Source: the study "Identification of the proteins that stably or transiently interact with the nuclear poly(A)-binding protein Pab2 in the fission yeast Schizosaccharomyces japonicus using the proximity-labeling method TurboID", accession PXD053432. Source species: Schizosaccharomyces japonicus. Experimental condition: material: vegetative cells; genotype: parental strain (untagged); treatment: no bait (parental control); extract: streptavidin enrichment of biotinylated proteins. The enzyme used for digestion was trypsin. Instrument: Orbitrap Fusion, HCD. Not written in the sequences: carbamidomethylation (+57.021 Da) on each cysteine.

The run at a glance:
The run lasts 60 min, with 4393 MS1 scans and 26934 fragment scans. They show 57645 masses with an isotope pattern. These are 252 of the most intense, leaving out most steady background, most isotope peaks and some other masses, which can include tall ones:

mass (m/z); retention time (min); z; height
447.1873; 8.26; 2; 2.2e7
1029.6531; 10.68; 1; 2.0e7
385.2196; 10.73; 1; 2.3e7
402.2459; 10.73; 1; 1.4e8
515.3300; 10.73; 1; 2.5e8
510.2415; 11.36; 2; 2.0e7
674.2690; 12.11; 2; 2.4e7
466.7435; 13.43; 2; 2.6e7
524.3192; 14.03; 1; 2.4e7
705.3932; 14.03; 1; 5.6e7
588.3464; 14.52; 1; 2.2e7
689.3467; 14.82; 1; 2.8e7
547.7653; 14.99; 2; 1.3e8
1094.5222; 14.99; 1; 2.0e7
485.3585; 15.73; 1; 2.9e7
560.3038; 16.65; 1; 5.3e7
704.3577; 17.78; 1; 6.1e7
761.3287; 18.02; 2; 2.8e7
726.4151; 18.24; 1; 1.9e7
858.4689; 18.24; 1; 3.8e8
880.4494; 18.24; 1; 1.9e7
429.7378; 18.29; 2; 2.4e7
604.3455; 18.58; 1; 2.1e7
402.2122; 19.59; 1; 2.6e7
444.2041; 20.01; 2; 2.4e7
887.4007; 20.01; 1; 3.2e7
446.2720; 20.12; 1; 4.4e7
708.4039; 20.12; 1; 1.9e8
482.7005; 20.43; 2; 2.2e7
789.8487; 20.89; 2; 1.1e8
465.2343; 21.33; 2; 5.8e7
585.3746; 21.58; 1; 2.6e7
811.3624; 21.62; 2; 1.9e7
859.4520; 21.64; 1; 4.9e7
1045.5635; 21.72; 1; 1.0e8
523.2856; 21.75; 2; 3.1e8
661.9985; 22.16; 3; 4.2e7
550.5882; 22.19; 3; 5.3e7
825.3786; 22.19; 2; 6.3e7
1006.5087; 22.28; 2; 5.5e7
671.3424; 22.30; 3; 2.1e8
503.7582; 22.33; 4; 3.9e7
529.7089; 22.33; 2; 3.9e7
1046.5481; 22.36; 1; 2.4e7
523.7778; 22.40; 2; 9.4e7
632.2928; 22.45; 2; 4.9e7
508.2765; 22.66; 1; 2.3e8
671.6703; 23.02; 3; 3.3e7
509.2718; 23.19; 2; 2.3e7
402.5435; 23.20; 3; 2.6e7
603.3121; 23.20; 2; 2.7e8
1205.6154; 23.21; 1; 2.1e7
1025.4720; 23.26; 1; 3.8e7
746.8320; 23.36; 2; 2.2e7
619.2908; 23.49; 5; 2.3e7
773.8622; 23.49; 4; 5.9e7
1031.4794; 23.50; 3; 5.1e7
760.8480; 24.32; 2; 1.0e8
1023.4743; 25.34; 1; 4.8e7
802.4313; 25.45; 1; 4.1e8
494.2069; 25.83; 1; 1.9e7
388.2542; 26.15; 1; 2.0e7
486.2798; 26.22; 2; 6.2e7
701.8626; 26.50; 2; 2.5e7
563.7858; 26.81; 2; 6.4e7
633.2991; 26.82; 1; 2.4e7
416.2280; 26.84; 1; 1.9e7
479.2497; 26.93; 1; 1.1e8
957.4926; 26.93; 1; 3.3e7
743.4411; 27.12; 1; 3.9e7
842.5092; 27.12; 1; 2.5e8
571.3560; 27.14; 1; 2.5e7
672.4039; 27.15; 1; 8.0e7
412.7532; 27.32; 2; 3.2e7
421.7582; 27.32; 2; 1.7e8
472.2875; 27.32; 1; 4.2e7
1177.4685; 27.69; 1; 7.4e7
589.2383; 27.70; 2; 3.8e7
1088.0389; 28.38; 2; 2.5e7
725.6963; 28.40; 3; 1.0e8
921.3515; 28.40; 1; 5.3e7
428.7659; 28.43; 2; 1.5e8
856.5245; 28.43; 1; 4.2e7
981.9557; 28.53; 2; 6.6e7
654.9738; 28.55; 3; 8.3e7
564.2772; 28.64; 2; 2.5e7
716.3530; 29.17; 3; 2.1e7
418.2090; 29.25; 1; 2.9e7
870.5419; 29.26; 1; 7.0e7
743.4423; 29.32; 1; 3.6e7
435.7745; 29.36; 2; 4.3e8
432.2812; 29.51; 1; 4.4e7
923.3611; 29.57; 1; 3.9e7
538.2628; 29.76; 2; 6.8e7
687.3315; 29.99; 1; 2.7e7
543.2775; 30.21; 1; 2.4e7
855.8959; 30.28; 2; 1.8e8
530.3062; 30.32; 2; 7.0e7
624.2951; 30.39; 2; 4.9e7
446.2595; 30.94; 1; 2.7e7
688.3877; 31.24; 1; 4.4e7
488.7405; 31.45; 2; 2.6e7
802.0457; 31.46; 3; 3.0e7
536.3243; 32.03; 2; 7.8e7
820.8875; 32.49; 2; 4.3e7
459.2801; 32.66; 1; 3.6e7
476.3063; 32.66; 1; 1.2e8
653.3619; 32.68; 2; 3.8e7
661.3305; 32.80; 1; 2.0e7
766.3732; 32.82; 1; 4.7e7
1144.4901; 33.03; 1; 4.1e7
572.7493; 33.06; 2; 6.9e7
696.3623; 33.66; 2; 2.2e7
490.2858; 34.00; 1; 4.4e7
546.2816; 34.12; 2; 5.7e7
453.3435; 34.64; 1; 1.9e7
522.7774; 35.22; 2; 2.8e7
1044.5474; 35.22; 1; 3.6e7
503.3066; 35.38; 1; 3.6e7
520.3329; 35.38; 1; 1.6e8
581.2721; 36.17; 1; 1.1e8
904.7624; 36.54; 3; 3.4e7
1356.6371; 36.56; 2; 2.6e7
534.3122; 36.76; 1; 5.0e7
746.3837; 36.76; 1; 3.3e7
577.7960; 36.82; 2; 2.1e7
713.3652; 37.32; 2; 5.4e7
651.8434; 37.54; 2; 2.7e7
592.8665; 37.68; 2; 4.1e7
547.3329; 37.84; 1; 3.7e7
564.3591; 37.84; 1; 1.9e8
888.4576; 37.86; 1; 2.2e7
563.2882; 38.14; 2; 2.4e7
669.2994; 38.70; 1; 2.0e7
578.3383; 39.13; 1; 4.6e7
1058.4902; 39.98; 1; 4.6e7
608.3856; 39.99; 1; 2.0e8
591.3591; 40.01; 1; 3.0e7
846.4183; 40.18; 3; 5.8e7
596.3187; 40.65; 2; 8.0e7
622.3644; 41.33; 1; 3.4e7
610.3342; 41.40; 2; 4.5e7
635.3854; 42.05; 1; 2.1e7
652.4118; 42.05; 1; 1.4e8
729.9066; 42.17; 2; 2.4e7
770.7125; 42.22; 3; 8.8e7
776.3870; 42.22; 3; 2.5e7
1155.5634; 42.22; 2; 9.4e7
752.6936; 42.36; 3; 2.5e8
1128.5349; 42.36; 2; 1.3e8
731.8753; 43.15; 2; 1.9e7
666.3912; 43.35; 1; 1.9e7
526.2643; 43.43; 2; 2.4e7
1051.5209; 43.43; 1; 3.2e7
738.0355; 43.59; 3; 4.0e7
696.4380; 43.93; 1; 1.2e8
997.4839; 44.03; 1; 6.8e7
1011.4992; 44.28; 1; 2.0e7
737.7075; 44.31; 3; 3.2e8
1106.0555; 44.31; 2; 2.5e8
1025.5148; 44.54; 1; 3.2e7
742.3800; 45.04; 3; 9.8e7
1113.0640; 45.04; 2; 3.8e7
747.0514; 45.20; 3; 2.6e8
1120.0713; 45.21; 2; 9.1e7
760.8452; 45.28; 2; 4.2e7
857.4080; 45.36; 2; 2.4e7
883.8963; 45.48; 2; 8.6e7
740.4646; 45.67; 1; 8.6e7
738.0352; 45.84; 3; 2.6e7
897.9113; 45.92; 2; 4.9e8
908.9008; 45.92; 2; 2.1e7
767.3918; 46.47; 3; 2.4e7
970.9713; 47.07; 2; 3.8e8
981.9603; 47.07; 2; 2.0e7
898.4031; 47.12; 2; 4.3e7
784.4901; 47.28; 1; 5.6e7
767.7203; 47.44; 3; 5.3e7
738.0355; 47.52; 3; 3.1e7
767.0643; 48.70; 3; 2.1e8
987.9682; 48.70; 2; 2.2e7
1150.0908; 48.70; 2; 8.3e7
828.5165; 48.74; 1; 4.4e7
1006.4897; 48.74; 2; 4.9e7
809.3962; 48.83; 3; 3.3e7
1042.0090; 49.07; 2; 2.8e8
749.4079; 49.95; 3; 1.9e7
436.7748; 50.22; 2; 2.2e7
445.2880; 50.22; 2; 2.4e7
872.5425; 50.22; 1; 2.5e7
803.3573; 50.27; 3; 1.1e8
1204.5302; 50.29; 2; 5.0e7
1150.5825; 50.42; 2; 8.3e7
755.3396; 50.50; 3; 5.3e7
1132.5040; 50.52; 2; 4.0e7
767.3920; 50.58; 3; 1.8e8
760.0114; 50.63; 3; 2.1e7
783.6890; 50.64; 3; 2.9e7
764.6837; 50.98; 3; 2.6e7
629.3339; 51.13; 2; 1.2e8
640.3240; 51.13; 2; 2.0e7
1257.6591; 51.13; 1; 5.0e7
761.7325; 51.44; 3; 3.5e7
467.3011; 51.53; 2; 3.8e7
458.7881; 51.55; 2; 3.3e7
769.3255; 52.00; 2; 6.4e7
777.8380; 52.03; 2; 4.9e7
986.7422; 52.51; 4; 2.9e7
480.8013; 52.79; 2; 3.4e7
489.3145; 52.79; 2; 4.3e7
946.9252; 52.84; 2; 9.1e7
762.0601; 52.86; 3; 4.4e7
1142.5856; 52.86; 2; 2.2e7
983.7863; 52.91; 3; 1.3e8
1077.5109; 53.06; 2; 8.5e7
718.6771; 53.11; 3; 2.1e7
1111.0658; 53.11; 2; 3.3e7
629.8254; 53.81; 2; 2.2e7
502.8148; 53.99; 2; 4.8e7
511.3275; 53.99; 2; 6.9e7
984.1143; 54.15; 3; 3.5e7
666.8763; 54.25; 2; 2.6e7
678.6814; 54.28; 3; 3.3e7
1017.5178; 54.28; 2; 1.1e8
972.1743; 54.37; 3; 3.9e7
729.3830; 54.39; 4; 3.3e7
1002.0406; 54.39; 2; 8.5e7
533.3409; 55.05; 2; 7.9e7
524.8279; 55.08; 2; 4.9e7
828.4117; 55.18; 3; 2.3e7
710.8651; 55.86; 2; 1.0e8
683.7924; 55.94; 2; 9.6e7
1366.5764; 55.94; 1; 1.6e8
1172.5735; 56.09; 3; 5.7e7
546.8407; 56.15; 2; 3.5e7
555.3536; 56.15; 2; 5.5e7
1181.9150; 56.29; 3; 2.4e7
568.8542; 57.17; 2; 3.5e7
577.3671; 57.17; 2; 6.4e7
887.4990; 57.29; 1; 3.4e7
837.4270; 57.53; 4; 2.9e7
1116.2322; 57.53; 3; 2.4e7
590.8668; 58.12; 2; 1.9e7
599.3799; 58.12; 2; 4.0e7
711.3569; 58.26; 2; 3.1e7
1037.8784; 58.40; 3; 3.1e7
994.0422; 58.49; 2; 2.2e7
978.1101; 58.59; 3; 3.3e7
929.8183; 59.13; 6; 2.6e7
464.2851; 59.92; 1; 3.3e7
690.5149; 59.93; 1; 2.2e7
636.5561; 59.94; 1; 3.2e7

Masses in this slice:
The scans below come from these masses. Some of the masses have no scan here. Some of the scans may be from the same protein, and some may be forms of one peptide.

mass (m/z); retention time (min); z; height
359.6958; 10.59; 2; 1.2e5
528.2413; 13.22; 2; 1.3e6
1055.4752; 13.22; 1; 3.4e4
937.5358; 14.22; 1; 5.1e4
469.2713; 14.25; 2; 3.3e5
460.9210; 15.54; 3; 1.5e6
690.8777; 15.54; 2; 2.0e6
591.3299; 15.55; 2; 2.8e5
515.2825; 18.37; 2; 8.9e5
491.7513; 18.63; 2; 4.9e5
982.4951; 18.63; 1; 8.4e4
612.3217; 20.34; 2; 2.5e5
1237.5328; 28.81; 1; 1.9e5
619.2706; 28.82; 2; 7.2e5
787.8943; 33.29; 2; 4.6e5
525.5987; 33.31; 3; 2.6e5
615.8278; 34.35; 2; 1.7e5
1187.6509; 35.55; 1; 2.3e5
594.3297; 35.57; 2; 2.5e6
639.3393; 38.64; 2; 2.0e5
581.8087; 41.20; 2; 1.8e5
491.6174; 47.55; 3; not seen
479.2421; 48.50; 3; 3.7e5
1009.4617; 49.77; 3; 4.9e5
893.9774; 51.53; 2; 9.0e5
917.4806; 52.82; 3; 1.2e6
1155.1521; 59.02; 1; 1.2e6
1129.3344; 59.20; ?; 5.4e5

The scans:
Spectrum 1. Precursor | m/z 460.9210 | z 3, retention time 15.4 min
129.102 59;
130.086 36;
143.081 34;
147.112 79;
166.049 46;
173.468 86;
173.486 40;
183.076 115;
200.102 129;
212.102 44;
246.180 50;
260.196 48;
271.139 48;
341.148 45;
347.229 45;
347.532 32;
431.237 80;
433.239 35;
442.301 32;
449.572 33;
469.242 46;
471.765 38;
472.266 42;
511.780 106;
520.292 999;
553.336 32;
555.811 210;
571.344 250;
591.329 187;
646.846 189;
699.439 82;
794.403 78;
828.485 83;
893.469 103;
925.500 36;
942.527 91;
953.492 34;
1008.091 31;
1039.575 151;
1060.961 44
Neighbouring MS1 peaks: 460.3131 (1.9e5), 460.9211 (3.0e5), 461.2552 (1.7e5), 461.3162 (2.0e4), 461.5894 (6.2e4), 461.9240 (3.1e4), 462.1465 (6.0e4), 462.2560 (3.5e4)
Peak assignments:
129.102 y1-H2O
130.086 y1-NH3
143.081 int(AA)
147.112 y1
183.076 b2-NH3
200.102 b2
212.102 int(PN)
246.180 y2
271.139 b3
341.148 int(PNE)
469.242 int(PNEK)
471.765 y8^2
472.266 y8^2 isotope
511.780 y9-NH3^2
520.292 y9^2
553.336 y5-H2O
555.811 y10^2
571.344 y5
591.329 y11^2
646.846 y12-NH3^2
699.439 y6
828.485 y7
925.500 y8-NH3
942.527 y8
1039.575 y9
Peptide: AQAAPNEKPEVVK, firm, 99%

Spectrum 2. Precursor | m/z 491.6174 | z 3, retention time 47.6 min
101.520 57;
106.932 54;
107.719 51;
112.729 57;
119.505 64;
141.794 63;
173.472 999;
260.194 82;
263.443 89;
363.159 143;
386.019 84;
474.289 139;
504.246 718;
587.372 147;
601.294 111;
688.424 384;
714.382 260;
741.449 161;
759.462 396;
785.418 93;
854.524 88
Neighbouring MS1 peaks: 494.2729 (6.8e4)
Peak assignments:
260.194 y2
474.289 y4
504.246 b4
587.372 y5
601.294 b5
688.424 y6
714.382 b6
741.449 y7-H2O
759.462 y7
785.418 b7
854.524 y8-H2O
Peptide: KPDYPLATLDVLK, firm, 99%

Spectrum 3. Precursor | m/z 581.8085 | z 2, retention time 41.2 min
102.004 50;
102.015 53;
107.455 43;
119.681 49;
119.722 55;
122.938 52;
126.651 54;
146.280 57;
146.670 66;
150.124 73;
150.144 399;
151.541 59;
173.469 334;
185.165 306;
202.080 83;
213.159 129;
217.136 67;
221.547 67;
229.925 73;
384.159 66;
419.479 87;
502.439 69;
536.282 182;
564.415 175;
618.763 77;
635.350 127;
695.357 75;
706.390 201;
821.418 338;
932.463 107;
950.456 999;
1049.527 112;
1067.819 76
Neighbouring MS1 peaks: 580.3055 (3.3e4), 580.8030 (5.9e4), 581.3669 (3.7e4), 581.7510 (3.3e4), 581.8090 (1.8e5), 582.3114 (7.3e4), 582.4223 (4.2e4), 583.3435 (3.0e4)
Peak assignments:
185.165 a2
213.159 b2
536.282 y4
635.350 y5
706.390 y6
821.418 y7
950.456 y8
1049.527 y9
Peptide: LVEDAVDFVR, firm, 99%

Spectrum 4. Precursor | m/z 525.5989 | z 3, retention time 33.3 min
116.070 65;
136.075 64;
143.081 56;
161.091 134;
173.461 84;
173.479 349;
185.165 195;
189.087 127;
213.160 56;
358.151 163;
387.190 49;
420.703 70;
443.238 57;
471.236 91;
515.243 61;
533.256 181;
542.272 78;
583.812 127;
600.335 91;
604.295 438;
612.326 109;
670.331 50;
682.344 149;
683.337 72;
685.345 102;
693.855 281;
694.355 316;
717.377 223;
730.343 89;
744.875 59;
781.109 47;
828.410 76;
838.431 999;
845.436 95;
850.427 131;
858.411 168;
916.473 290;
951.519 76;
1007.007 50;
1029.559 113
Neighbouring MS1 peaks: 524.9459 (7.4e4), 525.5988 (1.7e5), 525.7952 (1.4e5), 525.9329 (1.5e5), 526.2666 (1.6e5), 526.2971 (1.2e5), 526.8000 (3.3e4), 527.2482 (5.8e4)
Peak assignments:
136.075 imm(Y)
161.091 a2
189.087 b2
358.151 int(YGH)
387.190 y3-NH3
420.703 b8-H2O^2
471.236 int(YGHI)
515.243 y4-H2O
533.256 y4
583.812 y10^2
604.295 y5
612.326 y11^2
685.345 y12-NH3^2
693.855 y12^2
694.355 y12^2 isotope
717.377 y6
828.410 y7-NH3
845.436 y7
858.411 b8
916.473 y8
1029.559 y9
Peptide: STYGHIAQLAEQEK, firm, 99%

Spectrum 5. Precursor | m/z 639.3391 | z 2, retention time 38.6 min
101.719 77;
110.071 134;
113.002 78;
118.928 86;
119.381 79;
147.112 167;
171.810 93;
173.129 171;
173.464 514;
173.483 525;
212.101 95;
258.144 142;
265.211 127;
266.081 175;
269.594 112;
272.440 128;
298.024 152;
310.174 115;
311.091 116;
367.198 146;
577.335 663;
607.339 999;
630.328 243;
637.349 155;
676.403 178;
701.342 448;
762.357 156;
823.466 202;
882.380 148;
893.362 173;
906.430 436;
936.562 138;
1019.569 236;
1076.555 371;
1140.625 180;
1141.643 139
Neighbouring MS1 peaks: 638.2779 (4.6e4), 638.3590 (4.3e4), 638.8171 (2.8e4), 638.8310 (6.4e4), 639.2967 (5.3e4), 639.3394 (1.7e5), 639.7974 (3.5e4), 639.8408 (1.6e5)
Peak assignments:
110.071 imm(H)
147.112 y1
310.174 y2
367.198 y3
577.335 y5
607.339 p-CH4SO^2
630.328 p-H2O^2
637.349 b6-CH4SO
676.403 y6
701.342 b6
823.466 y7
936.562 y8
1140.625 y10
Peptide: HGM[Oxidation]IFVPLGYK, firm, 99%

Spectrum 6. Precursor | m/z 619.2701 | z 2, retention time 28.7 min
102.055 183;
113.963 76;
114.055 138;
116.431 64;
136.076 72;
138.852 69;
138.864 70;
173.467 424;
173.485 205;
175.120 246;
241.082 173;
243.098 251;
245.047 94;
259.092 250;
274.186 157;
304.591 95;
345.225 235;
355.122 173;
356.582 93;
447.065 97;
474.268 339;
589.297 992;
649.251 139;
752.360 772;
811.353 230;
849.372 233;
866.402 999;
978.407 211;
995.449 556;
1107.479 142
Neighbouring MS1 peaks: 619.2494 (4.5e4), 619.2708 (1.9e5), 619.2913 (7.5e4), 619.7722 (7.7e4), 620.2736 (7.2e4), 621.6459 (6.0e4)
Peak assignments:
102.055 imm(E)
114.055 b1
136.076 imm(Y)
175.120 y1
241.082 int(EE-H2O)
243.098 b2
259.092 int(EE)
274.186 y2
345.225 y3
474.268 y4
589.297 y5
649.251 b5
752.360 y6
849.372 y7-NH3
866.402 y7
995.449 y8
Peptide: [Acetyl]-AEENYDEAVR, firm, 99%

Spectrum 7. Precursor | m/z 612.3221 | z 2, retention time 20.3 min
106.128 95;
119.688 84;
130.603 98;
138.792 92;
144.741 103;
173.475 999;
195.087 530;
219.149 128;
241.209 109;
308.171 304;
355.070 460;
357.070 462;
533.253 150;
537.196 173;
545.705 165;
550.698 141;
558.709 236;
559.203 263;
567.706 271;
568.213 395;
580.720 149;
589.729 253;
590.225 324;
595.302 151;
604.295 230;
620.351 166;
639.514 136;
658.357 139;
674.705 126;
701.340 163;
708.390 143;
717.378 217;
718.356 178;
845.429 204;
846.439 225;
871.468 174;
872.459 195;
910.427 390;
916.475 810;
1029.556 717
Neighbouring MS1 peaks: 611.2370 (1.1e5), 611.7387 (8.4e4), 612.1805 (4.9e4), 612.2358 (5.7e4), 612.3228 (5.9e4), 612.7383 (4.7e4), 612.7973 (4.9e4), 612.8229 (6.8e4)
Compared with scan 4, the neutral mass is about 351.15 Da lighter. The peaks in common include scan 4's y4, y5, y6, y7, y8 and y9.
Peak assignments:
195.087 b2
308.171 b3
533.253 y4
604.295 y5
620.351 b6
717.378 y6
845.429 y7
916.475 y8
1029.556 y9
Peptide: GHIAQLAEQEK, firm, 99%

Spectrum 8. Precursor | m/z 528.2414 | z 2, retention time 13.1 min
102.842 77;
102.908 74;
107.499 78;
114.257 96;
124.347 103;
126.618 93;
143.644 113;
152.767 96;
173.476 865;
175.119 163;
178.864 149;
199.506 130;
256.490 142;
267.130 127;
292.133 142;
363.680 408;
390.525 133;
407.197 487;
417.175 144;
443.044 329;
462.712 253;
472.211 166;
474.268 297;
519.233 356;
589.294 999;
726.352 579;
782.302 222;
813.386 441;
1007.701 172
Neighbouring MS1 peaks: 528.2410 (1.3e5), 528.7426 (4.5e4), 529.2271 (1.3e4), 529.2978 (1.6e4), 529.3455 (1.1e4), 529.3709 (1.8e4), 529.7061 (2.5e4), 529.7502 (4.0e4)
Peak assignments:
175.119 y1
363.680 y6^2
407.197 y7^2
462.712 y8-H2O^2
474.268 y4
519.233 p-H2O^2
589.294 y5
726.352 y6
782.302 b7
813.386 y7
Peptide: [Acetyl]-AESHDEAVR, firm, 99%

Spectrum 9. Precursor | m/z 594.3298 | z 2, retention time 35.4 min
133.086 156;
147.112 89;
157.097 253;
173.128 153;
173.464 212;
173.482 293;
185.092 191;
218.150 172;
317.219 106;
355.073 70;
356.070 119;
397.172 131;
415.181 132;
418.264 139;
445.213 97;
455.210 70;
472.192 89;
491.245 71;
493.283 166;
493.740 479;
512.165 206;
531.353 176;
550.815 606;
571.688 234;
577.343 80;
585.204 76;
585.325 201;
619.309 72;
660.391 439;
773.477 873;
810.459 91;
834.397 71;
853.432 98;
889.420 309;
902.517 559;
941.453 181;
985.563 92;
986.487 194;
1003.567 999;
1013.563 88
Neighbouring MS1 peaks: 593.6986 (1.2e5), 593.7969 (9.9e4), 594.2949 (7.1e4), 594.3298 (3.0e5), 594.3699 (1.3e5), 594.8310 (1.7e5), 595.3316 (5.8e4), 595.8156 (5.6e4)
Peak assignments:
147.112 y1
157.097 a2
185.092 b2
218.150 y2
317.219 y3
397.172 b4-H2O
415.181 b4
418.264 y4
493.283 y9-H2O^2
531.353 y5
550.815 y10^2
585.325 p-H2O^2
660.391 y6
773.477 y7
853.432 b8-H2O
902.517 y8
985.563 y9-H2O
1003.567 y9
Peptide: SPTELELTVAK, firm, 99%

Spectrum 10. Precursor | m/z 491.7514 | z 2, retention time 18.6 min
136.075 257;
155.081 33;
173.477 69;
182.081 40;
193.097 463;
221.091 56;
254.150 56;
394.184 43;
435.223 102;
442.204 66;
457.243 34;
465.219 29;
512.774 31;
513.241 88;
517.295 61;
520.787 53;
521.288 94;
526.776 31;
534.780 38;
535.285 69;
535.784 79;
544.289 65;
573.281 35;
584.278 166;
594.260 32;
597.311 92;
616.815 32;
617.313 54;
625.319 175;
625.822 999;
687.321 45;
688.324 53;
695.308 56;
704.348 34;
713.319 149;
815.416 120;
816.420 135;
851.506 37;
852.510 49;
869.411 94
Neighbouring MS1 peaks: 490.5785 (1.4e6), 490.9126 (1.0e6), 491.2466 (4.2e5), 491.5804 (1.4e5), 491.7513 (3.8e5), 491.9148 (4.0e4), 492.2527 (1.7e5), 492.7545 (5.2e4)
Peak assignments:
442.204 y5
513.241 y6
584.278 y7
695.308 y8-H2O
713.319 y8
869.411 y10
Peptide: LGVEAAGGHAT, good, 90%

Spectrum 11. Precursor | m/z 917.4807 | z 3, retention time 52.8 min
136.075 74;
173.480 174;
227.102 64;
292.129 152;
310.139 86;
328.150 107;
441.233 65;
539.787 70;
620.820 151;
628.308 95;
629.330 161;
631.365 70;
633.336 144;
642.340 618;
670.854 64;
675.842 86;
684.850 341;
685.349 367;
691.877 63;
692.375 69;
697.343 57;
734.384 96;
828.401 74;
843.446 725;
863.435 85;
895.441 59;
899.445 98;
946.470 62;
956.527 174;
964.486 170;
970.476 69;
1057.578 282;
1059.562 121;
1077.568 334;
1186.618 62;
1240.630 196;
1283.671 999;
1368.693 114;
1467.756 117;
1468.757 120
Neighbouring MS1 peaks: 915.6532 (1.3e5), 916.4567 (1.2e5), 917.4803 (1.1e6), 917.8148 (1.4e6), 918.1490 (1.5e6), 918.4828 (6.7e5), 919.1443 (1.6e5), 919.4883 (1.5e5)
Peak assignments:
136.075 imm(Y)
227.102 int(PE)
292.129 int(YQ)
310.139 int(PET-H2O)
328.150 int(PET)
441.233 int(PETL)
620.820 b13^2
631.365 y5
633.336 y11-H2O^2
642.340 y11^2
675.842 b14-H2O^2
684.850 b14^2
685.349 b14^2 isotope
691.877 y12^2
692.375 y12^2 isotope
697.343 int(PDEILE)
734.384 b15^2
843.446 y7
863.435 b10
946.470 b11-H2O
956.527 y8
964.486 b11
1057.578 y9
1059.562 b12-H2O
1077.568 b12
1186.618 y10
1240.630 b13
1283.671 y11
1368.693 b14
1467.756 b15
1468.757 b15 isotope
Peptide: LGVEAAGGHATIYQVPETLPDEILEK, good, 90%

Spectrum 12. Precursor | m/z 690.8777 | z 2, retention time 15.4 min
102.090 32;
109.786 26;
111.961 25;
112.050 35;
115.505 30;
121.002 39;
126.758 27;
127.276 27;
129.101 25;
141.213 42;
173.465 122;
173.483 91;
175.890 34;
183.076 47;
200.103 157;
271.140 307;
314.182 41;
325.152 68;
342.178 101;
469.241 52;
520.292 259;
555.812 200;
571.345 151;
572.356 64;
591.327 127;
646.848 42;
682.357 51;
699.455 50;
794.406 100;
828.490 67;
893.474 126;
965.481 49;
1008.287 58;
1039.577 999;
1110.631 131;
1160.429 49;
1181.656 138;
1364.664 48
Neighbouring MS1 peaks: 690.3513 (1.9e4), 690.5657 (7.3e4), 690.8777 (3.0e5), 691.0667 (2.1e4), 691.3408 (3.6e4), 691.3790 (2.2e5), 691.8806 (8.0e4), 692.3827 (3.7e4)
The same neutral mass as scan 1, in a different charge state and at about the same time. Recurring here: that scan's b2, b3, y5, y7, y9, y9^2, y10^2 and y11^2.
Peak assignments:
129.101 y1-H2O
183.076 b2-NH3
200.103 b2
271.140 b3
314.182 a4
325.152 b4-NH3
342.178 b4
469.241 int(PNEK)
520.292 y9^2
555.812 y10^2
571.345 y5
591.327 y11^2
646.848 y12-NH3^2
828.490 y7
1039.577 y9
1181.656 y11
Peptide: AQAAPNEKPEVVK, good, 90%

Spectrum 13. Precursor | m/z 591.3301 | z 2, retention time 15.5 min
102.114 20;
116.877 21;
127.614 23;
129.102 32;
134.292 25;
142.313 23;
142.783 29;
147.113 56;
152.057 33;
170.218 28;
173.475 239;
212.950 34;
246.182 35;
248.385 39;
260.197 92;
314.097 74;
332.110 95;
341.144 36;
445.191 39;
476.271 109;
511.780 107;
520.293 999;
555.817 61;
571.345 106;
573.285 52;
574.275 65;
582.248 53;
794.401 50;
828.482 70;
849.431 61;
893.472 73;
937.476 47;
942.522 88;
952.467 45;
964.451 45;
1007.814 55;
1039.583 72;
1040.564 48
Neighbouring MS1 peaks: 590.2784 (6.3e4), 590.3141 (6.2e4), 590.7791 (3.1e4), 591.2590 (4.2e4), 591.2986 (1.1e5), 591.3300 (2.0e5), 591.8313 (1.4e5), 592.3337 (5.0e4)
Against scan 12, this peptide measures about 199.10 Da lighter. The two peak together, so the shorter may have broken off the longer in the ion source. Recurring here: that scan's y5, y7, y9, y9^2 and y10^2.
Peak assignments:
129.102 y1-H2O
147.113 y1
246.182 y2
341.144 int(PNE)
511.780 y9-NH3^2
520.293 y9^2
555.817 y10^2
571.345 y5
828.482 y7
942.522 y8
1039.583 y9
Peptide: AAPNEKPEVVK, firm, 99%

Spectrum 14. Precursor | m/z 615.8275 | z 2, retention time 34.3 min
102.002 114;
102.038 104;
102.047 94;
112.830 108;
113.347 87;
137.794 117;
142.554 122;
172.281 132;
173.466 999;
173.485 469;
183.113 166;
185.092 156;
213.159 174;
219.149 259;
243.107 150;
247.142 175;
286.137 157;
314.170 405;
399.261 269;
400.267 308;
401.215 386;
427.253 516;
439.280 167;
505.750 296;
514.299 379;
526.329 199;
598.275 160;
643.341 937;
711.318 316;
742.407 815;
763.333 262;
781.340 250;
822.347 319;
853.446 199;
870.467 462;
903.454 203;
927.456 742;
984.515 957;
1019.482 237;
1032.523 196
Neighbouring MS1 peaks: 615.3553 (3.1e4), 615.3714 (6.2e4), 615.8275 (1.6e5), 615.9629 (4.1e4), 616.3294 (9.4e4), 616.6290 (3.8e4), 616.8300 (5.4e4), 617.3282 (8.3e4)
Peak assignments:
219.149 a2
247.142 b2
401.215 y3
514.299 y4
643.341 y5
742.407 y6
853.446 y7-NH3
870.467 y7
984.515 y8
Peptide: VFNQVEIRPE, firm, 99%

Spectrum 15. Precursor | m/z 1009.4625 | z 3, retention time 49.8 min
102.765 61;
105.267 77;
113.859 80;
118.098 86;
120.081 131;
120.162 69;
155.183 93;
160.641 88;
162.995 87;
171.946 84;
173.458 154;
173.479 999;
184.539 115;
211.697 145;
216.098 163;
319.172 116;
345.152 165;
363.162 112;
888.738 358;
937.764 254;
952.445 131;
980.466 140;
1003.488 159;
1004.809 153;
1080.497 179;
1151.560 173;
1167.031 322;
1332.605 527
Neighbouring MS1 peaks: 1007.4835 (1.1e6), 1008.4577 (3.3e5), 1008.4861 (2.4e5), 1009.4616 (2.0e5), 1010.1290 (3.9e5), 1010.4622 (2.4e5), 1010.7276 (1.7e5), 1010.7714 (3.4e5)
Peak assignments:
120.081 imm(F)
216.098 b2
319.172 y3
345.152 b3-H2O
363.162 b3
888.738 y27^3
937.764 y28^3
952.445 y10
1080.497 y12
1167.031 y24^2
1332.605 y27^2
Peptide: NTFPYASNLDEVHGGSAWGAGTFAAADGSR, tentative, 60%

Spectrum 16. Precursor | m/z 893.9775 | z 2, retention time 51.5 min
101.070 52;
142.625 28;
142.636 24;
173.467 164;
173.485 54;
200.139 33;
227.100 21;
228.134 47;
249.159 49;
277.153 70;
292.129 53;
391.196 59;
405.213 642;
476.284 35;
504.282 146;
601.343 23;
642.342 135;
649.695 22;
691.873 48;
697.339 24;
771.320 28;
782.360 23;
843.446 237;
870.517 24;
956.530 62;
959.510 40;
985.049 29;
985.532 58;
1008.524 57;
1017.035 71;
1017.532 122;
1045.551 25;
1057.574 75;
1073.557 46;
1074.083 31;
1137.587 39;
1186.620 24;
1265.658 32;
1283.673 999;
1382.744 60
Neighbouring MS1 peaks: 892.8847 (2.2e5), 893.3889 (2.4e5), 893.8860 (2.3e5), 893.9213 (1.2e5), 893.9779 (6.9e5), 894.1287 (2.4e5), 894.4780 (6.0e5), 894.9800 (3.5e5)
Relative to scan 11, this peptide measures about 963.48 Da lighter. Recurring here: scan 11's y7, y8, y9, y10, y11, y11^2 and y12^2. Moved by the same mass: scan 11's b13 to 277.153 (b2 here), b14 to 405.213 (b3 here), b15 to 504.282 (b4 here).
Peak assignments:
101.070 imm(Q)
200.139 int(QV-CO)
228.134 int(QV)
249.159 a2
277.153 b2
292.129 int(YQ)
391.196 int(YQV)
405.213 b3
476.284 a4
504.282 b4
642.342 y11^2
691.873 y12^2
697.339 int(PDEILE)
843.446 y7
956.530 y8
1057.574 y9
1186.620 y10
1265.658 y11-H2O
1283.673 y11
1382.744 y12
Peptide: IYQVPETLPDEILEK, firm, 99%

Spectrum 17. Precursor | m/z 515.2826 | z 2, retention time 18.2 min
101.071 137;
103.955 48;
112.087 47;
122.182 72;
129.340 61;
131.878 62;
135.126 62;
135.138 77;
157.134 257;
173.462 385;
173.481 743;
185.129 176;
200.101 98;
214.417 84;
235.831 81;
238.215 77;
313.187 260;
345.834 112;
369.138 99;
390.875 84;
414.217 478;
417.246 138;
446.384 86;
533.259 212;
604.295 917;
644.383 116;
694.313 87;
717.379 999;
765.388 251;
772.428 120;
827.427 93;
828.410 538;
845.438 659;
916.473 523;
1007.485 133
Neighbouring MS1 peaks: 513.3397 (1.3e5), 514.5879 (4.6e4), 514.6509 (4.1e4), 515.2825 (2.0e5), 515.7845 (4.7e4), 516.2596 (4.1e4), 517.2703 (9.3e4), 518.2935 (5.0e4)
Against scan 7, this peptide measures about 194.08 Da lighter. The peaks in common include scan 7's y4, y5, y6, y7 and y8.
Peak assignments:
101.071 imm(Q)
157.134 a2
185.129 b2
200.101 int(AQ)
313.187 b3
414.217 y7-H2O^2
533.259 y4
604.295 y5
717.379 y6
827.427 y7-H2O
828.410 y7-NH3
845.438 y7
916.473 y8
Peptide: IAQLAEQEK, firm, 99%

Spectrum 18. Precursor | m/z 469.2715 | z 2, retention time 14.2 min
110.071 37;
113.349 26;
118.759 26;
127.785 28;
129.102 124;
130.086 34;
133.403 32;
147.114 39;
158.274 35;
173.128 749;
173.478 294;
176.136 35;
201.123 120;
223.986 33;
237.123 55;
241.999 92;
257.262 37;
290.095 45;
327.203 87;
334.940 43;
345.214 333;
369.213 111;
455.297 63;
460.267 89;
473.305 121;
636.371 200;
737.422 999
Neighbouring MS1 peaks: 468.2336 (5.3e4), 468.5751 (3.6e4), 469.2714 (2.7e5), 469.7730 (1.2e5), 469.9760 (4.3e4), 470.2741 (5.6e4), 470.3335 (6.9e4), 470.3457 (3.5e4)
Peak assignments:
129.102 y1-H2O
130.086 y1-NH3
147.114 y1
173.128 a2
201.123 b2
327.203 y3-H2O
345.214 y3
369.213 y6^2
455.297 y4-H2O
460.267 p-H2O^2
473.305 y4
636.371 y5
737.422 y6
Peptide: SITYKPTK, firm, 99%

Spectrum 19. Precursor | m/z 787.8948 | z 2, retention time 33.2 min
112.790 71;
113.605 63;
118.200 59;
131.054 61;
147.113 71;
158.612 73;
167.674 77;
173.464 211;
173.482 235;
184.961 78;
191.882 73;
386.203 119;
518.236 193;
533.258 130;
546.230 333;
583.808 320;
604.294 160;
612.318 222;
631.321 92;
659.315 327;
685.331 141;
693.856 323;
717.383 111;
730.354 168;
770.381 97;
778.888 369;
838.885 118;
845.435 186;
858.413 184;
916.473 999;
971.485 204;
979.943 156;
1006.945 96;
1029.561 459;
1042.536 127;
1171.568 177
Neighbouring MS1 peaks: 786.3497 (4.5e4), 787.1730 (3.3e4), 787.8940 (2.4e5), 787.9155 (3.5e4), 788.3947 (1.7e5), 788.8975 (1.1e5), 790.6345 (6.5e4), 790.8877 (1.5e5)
Same neutral mass as scan 4, in a different charge state and at about the same time. Recurring here: that scan's y5, y6, y7, y8, y9, y10^2, y11^2 and y12^2.
Peak assignments:
147.113 y1
386.203 y3-H2O
518.236 a5
533.258 y4
546.230 b5
583.808 y10^2
604.294 y5
612.318 y11^2
631.321 a6
659.315 b6
685.331 y12-NH3^2
693.856 y12^2
717.383 y6
730.354 b7
778.888 p-H2O^2
845.435 y7
858.413 b8
916.473 y8
971.485 b9
1029.561 y9
1042.536 b10
1171.568 b11
Peptide: STYGHIAQLAEQEK, firm, 99%

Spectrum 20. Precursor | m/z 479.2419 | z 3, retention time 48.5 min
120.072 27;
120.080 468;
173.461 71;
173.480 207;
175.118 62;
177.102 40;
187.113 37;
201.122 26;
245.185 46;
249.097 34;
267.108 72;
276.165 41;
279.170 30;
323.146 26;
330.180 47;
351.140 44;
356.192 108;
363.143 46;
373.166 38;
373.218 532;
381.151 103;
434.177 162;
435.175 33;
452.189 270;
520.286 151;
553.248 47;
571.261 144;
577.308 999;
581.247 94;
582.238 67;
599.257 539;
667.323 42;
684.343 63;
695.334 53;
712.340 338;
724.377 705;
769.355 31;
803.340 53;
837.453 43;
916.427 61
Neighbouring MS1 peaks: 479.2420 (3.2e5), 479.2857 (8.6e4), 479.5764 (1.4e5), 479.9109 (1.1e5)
Peak assignments:
120.080 imm(F)
175.118 y1
187.113 y3^2
249.097 b2-H2O
267.108 b2
276.165 y2
323.146 int(HNA)
356.192 y3-NH3
363.143 b3-H2O
373.218 y3
381.151 b3
434.177 b4-H2O
452.189 b4
520.286 y4
571.261 a5
577.308 y5
581.247 b5-H2O
599.257 b5
684.343 a6
712.340 b6
724.377 y6
837.453 y7
916.427 b8
Peptide: EHNAFIFGFPTR, firm, 99%

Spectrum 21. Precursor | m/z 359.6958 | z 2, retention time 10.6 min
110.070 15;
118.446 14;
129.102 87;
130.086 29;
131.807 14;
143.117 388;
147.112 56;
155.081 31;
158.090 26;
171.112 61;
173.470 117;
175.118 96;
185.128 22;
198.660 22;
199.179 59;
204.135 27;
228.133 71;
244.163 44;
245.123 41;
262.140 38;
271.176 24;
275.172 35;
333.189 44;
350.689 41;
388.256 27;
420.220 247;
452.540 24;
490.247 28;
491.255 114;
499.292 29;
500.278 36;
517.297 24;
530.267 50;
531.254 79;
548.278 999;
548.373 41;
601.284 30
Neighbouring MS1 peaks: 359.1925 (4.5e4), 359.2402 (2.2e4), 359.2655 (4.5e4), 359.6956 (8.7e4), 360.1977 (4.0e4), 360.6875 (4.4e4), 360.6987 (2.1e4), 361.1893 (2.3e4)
Peak assignments:
143.117 a2
158.090 y1-NH3
171.112 b2
175.118 y1
228.133 b3
245.123 y2-NH3
333.189 y3
350.689 p-H2O^2
420.220 y4
491.255 y5
530.267 y6-H2O
531.254 y6-NH3
548.278 y6
Peptide: GLGASASR, firm, 99%

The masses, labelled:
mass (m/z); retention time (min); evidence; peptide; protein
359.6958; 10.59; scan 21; GLGASASR; rps15b
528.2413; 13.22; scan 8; [Acetyl]-AESHDEAVR; a variant or close relative of rps15b
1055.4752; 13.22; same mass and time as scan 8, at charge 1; [Acetyl]-AESHDEAVR; a variant or close relative of rps15b
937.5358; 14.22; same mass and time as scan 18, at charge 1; SITYKPTK; rps15b
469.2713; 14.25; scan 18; SITYKPTK; rps15b
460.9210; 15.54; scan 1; AQAAPNEKPEVVK; rps15b
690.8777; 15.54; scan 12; AQAAPNEKPEVVK; rps15b
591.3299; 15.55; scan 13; AAPNEKPEVVK; rps15b
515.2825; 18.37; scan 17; IAQLAEQEK; obr1
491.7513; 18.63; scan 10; LGVEAAGGHAT; obr1
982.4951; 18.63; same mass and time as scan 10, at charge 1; LGVEAAGGHAT; obr1
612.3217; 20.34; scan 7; GHIAQLAEQEK; obr1
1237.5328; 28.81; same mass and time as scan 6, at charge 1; [Acetyl]-AEENYDEAVR; rps15b
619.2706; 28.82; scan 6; [Acetyl]-AEENYDEAVR; rps15b
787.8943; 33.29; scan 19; STYGHIAQLAEQEK; obr1
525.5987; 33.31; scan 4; STYGHIAQLAEQEK; obr1
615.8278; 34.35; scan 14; VFNQVEIRPE; rps15b
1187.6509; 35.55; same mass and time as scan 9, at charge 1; SPTELELTVAK; obr1
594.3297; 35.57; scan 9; SPTELELTVAK; obr1
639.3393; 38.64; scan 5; HGM[Oxidation]IFVPLGYK; obr1
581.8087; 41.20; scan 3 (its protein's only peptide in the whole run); LVEDAVDFVR; rpn2 (rests on one peptide)
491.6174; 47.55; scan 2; KPDYPLATLDVLK; obr1
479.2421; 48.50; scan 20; EHNAFIFGFPTR; obr1
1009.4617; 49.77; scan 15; NTFPYASNLDEVHGGSAWGAGTFAAADGSR (uncertain); obr1, if the peptide is right
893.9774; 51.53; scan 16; IYQVPETLPDEILEK; obr1
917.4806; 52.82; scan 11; LGVEAAGGHATIYQVPETLPDEILEK; obr1
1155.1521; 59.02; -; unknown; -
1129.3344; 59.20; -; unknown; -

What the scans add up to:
- Scans 1, 6, 8, 12, 13, 14, 18 and 21: 7 peptides of 40S ribosomal protein S15 (rps15b, B6K1E4) or of its close relatives.
- Scans 2, 4, 5, 7, 9, 10, 11, 16, 17, 19 and 20: 10 peptides of Ubiquitinated histone-like protein Uhp1 (obr1, B6K0X9). These scans cover residues 69-108, 114-138, 194-204 and 235-245 of its 258 residues. Scan 15 may belong here too.